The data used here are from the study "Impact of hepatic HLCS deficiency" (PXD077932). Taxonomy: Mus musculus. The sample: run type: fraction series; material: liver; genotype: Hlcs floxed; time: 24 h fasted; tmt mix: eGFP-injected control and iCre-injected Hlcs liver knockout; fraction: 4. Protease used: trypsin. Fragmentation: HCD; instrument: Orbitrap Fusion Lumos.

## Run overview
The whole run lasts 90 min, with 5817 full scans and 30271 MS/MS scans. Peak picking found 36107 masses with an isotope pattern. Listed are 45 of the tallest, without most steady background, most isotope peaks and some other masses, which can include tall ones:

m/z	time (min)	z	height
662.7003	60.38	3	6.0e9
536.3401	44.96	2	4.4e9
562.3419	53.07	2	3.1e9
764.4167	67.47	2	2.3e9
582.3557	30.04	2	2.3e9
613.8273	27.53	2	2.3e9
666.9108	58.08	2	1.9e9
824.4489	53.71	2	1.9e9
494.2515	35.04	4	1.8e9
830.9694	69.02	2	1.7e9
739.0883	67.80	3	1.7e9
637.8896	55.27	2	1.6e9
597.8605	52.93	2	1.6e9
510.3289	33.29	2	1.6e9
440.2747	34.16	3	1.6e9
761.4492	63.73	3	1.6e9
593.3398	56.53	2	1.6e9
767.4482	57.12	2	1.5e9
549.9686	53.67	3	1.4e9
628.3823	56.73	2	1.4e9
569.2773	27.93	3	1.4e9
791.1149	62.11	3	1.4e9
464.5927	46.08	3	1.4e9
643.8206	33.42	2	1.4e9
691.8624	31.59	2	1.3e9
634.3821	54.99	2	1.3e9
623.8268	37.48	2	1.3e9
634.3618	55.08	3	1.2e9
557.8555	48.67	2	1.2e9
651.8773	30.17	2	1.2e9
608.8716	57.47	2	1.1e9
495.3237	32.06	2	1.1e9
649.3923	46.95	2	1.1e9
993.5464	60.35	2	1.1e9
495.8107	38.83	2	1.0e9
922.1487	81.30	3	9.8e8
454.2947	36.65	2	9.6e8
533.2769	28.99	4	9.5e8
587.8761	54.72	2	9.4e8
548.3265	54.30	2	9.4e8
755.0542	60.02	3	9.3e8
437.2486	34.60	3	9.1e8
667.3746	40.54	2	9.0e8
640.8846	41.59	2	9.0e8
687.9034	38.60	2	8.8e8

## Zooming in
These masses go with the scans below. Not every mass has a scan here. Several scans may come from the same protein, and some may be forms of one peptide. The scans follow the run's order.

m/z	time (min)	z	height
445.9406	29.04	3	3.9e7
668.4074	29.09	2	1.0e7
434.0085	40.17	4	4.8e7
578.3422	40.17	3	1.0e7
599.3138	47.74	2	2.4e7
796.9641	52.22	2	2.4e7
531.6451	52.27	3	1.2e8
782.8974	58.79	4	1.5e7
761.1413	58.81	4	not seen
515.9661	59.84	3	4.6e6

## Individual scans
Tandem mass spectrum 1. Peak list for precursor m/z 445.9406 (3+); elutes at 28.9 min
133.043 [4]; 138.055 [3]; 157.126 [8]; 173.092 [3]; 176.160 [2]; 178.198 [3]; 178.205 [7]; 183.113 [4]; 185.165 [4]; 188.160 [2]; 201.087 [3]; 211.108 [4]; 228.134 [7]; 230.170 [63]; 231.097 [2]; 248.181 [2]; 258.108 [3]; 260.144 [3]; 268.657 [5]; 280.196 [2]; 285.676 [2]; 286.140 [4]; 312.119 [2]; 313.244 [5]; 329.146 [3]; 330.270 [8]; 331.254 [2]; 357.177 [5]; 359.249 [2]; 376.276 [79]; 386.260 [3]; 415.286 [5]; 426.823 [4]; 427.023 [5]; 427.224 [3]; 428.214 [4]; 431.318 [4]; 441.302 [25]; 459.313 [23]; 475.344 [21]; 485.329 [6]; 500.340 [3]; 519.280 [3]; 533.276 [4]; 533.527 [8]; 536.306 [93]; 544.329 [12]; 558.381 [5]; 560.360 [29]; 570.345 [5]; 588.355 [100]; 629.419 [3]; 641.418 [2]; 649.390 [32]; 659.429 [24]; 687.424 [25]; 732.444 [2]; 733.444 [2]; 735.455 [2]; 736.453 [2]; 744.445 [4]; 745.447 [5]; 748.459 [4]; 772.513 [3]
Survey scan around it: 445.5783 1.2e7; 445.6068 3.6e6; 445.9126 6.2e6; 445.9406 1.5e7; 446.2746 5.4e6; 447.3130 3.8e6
Leading candidate: K[TMT6plex]TEVLC[Carbamidomethyl]K[TMT6plex], likely, 80%; other, long shot, 20%
From: Carnitine O-palmitoyltransferase 2, mitochondrial (Cpt2, P52825), if the peptide is right
Peak assignments: 376.276: y1, 536.306: y2, 268.657: y2^2, 649.390: y3, 748.459: y4, 459.313: b2, 588.355: b3, 687.424: b4, 359.249: y1-17, 519.280: y2-17, 260.144: y2-17^2, 441.302: b2-18, 570.345: b3-18, 285.676: b3-18^2, 330.270: a1, 431.318: a2, 560.360: a3, 659.429: a4, 231.097: internal-TE, 133.043: imm. C(cam), 230.170: intact tag

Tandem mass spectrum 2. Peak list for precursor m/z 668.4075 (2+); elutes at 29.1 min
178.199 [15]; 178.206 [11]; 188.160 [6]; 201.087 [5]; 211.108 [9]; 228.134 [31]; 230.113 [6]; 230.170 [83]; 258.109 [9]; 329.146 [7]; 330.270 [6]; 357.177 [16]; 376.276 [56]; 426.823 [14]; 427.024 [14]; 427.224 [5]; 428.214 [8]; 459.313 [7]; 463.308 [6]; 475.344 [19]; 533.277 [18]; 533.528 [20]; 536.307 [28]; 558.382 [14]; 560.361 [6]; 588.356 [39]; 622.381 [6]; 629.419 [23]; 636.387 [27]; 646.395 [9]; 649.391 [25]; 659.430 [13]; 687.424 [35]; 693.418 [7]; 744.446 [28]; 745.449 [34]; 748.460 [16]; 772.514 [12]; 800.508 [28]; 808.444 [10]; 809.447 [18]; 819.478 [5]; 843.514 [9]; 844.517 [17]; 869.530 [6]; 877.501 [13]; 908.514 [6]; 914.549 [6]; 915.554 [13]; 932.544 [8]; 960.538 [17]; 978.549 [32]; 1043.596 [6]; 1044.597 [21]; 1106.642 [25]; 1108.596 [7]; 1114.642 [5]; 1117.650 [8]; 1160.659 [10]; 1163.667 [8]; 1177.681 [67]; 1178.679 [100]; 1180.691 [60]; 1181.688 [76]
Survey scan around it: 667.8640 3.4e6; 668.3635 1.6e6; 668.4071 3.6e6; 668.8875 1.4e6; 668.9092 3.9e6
Leading candidate: K[TMT6plex]TEVLC[Carbamidomethyl]K[TMT6plex], likely, 70%; [TMT6plex]-KTEVLC[Carbamidomethyl]K[TMT6plex], long shot, 20%
From: Carnitine O-palmitoyltransferase 2, mitochondrial (Cpt2, P52825)
Peak assignments under the best match: 376.276: y1, 536.307: y2, 649.391: y3, 748.460: y4, 877.501: y5, 978.549: y6, 459.313: b2, 588.356: b3, 687.424: b4, 800.508: b5, 960.538: b6, 330.270: a1, 560.361: a3, 659.430: a4, 772.514: a5, 932.544: a6, 230.170: intact tag

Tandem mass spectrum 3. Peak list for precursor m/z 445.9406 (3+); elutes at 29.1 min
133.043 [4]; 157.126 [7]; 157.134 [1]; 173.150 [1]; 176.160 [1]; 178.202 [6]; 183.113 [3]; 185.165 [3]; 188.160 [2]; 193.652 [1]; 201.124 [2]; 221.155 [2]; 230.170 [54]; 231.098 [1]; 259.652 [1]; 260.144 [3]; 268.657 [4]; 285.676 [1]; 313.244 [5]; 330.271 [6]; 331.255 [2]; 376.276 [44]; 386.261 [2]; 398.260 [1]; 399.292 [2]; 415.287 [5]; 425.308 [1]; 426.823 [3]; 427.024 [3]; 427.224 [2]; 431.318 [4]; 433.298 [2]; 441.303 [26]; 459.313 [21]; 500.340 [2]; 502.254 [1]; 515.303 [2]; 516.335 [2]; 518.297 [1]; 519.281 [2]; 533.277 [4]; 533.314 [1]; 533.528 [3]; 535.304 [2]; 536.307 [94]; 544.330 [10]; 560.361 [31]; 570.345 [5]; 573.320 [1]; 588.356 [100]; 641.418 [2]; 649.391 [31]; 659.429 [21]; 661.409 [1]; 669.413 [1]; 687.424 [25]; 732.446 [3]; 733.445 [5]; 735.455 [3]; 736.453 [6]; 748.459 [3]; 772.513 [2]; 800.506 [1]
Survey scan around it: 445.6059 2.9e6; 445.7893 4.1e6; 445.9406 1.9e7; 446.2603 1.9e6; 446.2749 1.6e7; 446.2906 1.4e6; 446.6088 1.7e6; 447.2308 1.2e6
Leading candidate: K[TMT6plex]TEVLC[Carbamidomethyl]K[TMT6plex], likely, 80%; other, long shot, 20%
From: Carnitine O-palmitoyltransferase 2, mitochondrial (Cpt2, P52825), if the peptide is right
Peak assignments: 376.276: y1, 536.307: y2, 268.657: y2^2, 649.391: y3, 748.459: y4, 459.313: b2, 588.356: b3, 687.424: b4, 800.506: b5, 518.297: y2-18, 519.281: y2-17, 260.144: y2-17^2, 441.303: b2-18, 221.155: b2-18^2, 570.345: b3-18, 285.676: b3-18^2, 669.413: b4-18, 330.271: a1, 431.318: a2, 560.361: a3, 659.429: a4, 772.513: a5, 231.098: internal-TE, 133.043: imm. C(cam), 230.170: intact tag

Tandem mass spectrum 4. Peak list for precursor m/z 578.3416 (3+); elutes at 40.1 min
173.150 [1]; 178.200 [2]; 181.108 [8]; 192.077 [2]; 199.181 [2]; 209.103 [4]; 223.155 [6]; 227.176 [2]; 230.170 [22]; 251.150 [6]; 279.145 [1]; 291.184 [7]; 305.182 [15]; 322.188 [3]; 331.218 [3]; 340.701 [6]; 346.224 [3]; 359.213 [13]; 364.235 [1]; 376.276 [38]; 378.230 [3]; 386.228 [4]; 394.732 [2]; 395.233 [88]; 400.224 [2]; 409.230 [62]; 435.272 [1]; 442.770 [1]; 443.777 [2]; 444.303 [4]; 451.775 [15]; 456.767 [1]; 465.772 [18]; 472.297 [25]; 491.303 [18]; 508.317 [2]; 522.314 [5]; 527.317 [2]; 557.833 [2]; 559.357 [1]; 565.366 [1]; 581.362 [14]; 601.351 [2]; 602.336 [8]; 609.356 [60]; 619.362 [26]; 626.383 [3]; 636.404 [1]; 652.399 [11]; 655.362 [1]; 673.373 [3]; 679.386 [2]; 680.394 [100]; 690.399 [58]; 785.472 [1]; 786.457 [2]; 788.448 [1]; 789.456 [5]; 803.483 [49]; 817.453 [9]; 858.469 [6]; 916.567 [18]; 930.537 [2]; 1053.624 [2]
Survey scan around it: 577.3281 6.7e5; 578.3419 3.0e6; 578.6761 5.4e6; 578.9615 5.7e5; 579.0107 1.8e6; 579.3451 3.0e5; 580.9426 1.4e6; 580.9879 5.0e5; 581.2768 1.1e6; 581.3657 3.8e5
Leading candidate: [TMT6plex]-ELHAHLLAQDK[TMT6plex], near certain, 99%
From: Carnitine O-palmitoyltransferase 2, mitochondrial (Cpt2, P52825)
Peak assignments: 376.276: y1, 491.303: y2, 619.362: y3, 690.399: y4, 803.483: y5, 916.567: y6, 1053.624: y7, 527.317: y7^2, 359.213: b1, 472.297: b2, 609.356: b3, 305.182: b3^2, 680.394: b4, 340.701: b4^2, 817.453: b5, 409.230: b5^2, 930.537: b6, 465.772: b6^2, 522.314: b7^2, 557.833: b8^2, 601.351: y3-18, 602.336: y3-17, 673.373: y4-17, 785.472: y5-18, 786.457: y5-17, 400.224: b5-18^2, 456.767: b6-18^2, 331.218: a1, 444.303: a2, 581.362: a3, 652.399: a4, 789.456: a5, 181.108: internal-HA-28, 199.181: internal-LL-28, 209.103: internal-HA, 223.155: internal-LH-28, 227.176: internal-LL, 251.150: internal-LH, 322.188: internal-LHA, 364.235: internal-HLL, 435.272: internal-AHLL, 230.170: intact tag

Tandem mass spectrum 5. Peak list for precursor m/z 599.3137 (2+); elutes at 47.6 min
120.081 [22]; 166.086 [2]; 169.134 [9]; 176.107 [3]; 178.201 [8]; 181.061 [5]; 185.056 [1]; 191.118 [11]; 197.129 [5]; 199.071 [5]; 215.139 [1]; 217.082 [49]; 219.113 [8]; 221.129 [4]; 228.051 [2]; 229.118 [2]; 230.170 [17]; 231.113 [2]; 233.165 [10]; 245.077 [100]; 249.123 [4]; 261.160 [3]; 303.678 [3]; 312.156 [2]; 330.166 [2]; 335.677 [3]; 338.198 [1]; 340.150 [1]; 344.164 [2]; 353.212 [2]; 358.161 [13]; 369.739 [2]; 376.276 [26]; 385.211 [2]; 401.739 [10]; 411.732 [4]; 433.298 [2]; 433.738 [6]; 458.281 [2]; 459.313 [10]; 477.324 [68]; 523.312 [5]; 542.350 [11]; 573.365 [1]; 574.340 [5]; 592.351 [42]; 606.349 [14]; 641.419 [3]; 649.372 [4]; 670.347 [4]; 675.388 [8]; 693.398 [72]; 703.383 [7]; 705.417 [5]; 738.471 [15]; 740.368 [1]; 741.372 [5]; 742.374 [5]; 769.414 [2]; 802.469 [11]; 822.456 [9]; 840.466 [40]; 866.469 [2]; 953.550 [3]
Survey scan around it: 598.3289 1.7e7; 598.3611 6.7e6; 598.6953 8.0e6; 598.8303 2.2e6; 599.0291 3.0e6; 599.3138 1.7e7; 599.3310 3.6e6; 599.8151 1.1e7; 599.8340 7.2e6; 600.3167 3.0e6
Leading candidate: DELFTDTK[TMT6plex], near certain, 99%
From: Carnitine O-palmitoyltransferase 2, mitochondrial (Cpt2, P52825)
Peak assignments: 376.276: y1, 477.324: y2, 592.351: y3, 693.398: y4, 840.466: y5, 953.550: y6, 245.077: b2, 358.161: b3, 459.313: y2-18, 574.340: y3-18, 675.388: y4-18, 338.198: y4-18^2, 822.456: y5-18, 411.732: y5-18^2, 340.150: b3-18, 217.082: a2, 330.166: a3, 221.129: internal-FT-28, 231.113: internal-FT-18, 233.165: internal-LF-28, 249.123: internal-FT, 261.160: internal-LF, 120.081: imm. F, 230.170: intact tag

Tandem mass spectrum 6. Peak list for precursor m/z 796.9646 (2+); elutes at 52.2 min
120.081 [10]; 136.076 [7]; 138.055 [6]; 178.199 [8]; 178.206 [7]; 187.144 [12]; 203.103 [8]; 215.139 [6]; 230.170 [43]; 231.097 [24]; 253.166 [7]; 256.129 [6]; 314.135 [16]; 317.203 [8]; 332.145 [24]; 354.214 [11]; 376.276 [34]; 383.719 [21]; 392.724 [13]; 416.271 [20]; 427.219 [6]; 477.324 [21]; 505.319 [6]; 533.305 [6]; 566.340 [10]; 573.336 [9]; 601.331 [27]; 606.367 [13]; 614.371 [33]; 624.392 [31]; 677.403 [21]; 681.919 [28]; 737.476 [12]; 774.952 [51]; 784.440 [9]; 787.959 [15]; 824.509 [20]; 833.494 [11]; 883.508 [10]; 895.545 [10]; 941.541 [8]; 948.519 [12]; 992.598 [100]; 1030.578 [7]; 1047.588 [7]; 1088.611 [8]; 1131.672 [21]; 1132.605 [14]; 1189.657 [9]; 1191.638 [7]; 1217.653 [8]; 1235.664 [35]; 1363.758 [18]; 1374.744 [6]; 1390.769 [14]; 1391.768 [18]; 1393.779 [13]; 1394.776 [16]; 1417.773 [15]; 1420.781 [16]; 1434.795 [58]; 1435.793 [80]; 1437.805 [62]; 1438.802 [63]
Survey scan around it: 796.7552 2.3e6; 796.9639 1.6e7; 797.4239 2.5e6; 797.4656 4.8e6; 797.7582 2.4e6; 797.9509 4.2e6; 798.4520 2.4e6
Leading candidate: TETIRPASIFTK[TMT6plex], near certain, 99%
From: Carnitine O-palmitoyltransferase 2, mitochondrial (Cpt2, P52825)
Peak assignments: 376.276: y1, 477.324: y2, 624.392: y3, 737.476: y4, 824.509: y5, 895.545: y6, 992.598: y7, 681.919: y10^2, 231.097: b2, 332.145: b3, 601.331: b5, 1217.653: b11, 1131.672: y8-17, 566.340: y8-17^2, 314.135: b3-18, 427.219: b4-18, 203.103: a2, 573.336: a5, 1189.657: a11, 787.959: precursor-18^2, 256.129: internal-PAS, 120.081: imm. F, 230.170: intact tag

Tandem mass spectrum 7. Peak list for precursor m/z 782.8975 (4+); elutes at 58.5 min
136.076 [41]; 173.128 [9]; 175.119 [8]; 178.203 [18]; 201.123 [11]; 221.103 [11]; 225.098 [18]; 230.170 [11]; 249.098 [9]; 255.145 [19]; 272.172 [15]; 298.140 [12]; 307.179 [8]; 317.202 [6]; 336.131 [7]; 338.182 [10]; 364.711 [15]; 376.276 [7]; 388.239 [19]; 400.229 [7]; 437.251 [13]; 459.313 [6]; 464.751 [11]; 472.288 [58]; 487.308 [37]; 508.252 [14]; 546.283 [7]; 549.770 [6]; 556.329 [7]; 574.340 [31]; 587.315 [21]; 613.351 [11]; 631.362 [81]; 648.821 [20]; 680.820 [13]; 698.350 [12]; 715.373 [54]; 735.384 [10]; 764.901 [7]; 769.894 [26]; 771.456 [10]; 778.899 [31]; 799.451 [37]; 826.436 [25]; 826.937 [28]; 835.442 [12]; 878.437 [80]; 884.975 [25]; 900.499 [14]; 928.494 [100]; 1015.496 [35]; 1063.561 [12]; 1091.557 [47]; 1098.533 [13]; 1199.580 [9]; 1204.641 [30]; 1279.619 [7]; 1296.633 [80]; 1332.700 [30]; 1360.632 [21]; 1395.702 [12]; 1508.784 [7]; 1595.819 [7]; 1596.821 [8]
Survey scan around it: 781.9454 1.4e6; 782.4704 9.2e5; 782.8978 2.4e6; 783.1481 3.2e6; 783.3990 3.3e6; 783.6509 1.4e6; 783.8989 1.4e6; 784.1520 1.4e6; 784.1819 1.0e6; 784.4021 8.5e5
Leading candidate: [TMT6plex]-SAVSGPAEYLQHSIVPTM[Oxidation]HYQDSLPR, very likely, 95%
From: Carnitine O-palmitoyltransferase 2, mitochondrial (Cpt2, P52825)
Peak assignments: 175.119: y1, 272.172: y2, 472.288: y4, 587.315: y5, 715.373: y6, 878.437: y7, 1015.496: y8, 508.252: y8^2, 1360.632: y11, 680.820: y11^2, 317.202: b1, 388.239: b2, 487.308: b3, 574.340: b4, 631.362: b5, 799.451: b7, 928.494: b8, 1091.557: b9, 1204.641: b10, 1332.700: b11, 735.384: b12^2, 778.899: b13^2, 835.442: b14^2, 884.975: b15^2, 255.145: y2-17, 698.350: y6-17, 1098.533: y9-64, 1199.580: y10-64, 1296.633: y11-64, 648.821: y11-64^2, 1395.702: y12-64, 1508.784: y13-64, 1595.819: y14-64, 556.329: b4-18, 613.351: b5-18, 769.894: b13-18^2, 826.436: b14-18^2, 459.313: a3, 771.456: a7, 900.499: a8, 1063.561: a9, 173.128: internal-SI-28, 201.123: internal-SI, 225.098: internal-HS, 298.140: internal-PAE, 338.182: internal-HSI, 437.251: internal-HSIV, 136.076: imm. Y, 230.170: intact tag, 826.937: b14-18^2 iso1, 1596.821: y14-64 iso1

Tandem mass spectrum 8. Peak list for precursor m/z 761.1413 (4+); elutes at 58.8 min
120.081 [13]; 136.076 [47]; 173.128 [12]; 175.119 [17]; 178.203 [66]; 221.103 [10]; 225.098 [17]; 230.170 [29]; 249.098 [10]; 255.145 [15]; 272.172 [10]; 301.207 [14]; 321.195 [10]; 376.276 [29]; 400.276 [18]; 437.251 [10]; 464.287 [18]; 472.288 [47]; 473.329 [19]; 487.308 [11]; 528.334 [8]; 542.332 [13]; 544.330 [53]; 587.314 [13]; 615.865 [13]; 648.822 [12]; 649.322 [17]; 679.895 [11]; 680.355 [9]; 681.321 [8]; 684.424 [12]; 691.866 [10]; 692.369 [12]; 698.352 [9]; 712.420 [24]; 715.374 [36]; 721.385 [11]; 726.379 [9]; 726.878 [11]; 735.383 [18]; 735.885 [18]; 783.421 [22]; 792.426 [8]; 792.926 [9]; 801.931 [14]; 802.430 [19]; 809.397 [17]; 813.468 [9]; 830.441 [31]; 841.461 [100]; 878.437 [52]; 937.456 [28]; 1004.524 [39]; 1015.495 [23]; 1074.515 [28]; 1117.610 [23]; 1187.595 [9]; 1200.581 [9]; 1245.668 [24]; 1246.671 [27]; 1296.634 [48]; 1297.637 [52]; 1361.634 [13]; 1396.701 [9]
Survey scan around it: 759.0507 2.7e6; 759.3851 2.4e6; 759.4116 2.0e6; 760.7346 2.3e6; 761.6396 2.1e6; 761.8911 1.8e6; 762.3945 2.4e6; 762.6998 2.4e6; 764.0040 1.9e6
Against scan 7, this peptide measures about 87.02 Da lighter. The peaks in common include that scan's y1, y2, y4, y5, y6, y7 and y8. Moved by the same mass: that scan's b2 to 301.207 (b1 here), b3 to 400.276 (b2 here), b4 to 487.308 (b3 here), b5 to 544.330 (b4 here), b7 to 712.420 (b6 here).
Leading candidate: [TMT6plex]-AVSGPAEYLQHSIVPTM[Oxidation]HYQDSLPR, very likely, 95%
From: Carnitine O-palmitoyltransferase 2, mitochondrial (Cpt2, P52825)
Peak assignments: 175.119: y1, 272.172: y2, 472.288: y4, 587.314: y5, 715.374: y6, 878.437: y7, 1015.495: y8, 301.207: b1, 400.276: b2, 487.308: b3, 544.330: b4, 712.420: b6, 841.461: b7, 1004.524: b8, 1117.610: b9, 1245.668: b10, 691.866: b11^2, 735.383: b12^2, 255.145: y2-17, 698.352: y6-17, 1296.634: y11-64, 726.379: b12-18^2, 684.424: a6, 813.468: a7, 225.098: internal-HS, 437.251: internal-HSIV, 136.076: imm. Y, 230.170: intact tag, 692.369: b11^2 iso1, 726.878: b12-18^2 iso1, 735.885: b12^2 iso1, 1246.671: b10 iso1, 1297.637: y11-64 iso1

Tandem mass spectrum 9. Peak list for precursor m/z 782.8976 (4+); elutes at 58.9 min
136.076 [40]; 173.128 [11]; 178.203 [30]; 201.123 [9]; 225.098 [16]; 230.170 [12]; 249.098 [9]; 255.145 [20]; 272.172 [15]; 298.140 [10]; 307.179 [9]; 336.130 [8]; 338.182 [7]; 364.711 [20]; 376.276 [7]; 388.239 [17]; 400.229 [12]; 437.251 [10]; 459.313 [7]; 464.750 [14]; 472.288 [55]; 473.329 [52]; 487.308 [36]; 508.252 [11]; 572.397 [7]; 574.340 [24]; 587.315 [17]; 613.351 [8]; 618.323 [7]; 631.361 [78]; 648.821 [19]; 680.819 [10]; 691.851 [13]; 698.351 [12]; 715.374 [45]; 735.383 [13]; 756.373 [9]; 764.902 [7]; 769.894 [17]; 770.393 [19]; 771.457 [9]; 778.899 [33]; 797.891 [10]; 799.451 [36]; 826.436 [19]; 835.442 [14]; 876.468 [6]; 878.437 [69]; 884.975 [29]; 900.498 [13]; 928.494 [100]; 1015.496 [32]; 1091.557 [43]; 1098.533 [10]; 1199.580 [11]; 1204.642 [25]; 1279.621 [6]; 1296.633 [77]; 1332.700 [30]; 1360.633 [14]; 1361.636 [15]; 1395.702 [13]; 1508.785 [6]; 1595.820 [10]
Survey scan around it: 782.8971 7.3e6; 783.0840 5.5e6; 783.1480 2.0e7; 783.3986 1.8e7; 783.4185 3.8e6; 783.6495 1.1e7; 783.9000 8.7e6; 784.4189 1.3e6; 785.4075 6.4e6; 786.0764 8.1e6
The same precursor as scan 7 and at about the same time. Recurring here: that scan's y4, y5, y6, y7, y8, y8^2, y11 and y11^2.
Leading candidate: [TMT6plex]-SAVSGPAEYLQHSIVPTM[Oxidation]HYQDSLPR, very likely, 95%
From: Carnitine O-palmitoyltransferase 2, mitochondrial (Cpt2, P52825)
Peak assignments: 272.172: y2, 472.288: y4, 587.315: y5, 715.374: y6, 878.437: y7, 1015.496: y8, 508.252: y8^2, 1360.633: y11, 680.819: y11^2, 388.239: b2, 487.308: b3, 574.340: b4, 631.361: b5, 799.451: b7, 928.494: b8, 1091.557: b9, 1204.642: b10, 1332.700: b11, 735.383: b12^2, 778.899: b13^2, 835.442: b14^2, 884.975: b15^2, 255.145: y2-17, 698.351: y6-17, 1098.533: y9-64, 1199.580: y10-64, 1296.633: y11-64, 648.821: y11-64^2, 1395.702: y12-64, 1508.785: y13-64, 1595.820: y14-64, 613.351: b5-18, 769.894: b13-18^2, 770.393: b13-17^2, 826.436: b14-18^2, 876.468: b15-17^2, 459.313: a3, 771.457: a7, 900.498: a8, 173.128: internal-SI-28, 201.123: internal-SI, 225.098: internal-HS, 298.140: internal-PAE, 338.182: internal-HSI, 437.251: internal-HSIV, 136.076: imm. Y, 230.170: intact tag, 1361.636: y11 iso1

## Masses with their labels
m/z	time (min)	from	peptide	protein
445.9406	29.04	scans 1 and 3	K[TMT6plex]TEVLC[Carbamidomethyl]K[TMT6plex] (uncertain)	Cpt2, if the peptide is right
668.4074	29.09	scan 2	K[TMT6plex]TEVLC[Carbamidomethyl]K[TMT6plex] (site uncertain)	Cpt2
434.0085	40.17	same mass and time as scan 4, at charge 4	[TMT6plex]-ELHAHLLAQDK[TMT6plex]	Cpt2
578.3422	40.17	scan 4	[TMT6plex]-ELHAHLLAQDK[TMT6plex]	Cpt2
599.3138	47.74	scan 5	DELFTDTK[TMT6plex]	Cpt2
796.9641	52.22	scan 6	TETIRPASIFTK[TMT6plex]	Cpt2
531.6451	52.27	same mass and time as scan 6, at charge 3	TETIRPASIFTK[TMT6plex]	Cpt2
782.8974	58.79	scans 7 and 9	[TMT6plex]-SAVSGPAEYLQHSIVPTM[Oxidation]HYQDSLPR	Cpt2
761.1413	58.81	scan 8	[TMT6plex]-AVSGPAEYLQHSIVPTM[Oxidation]HYQDSLPR	Cpt2
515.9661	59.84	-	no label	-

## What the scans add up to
- Scans 2, 4, 5, 6, 7, 8 and 9: 6 peptides of Carnitine O-palmitoyltransferase 2, mitochondrial (Cpt2, P52825). These scans cover residues 26-51, 79-85, 94-104, 232-239 and 499-510 of its 658 residues. Scans 1 and 3 may belong here too.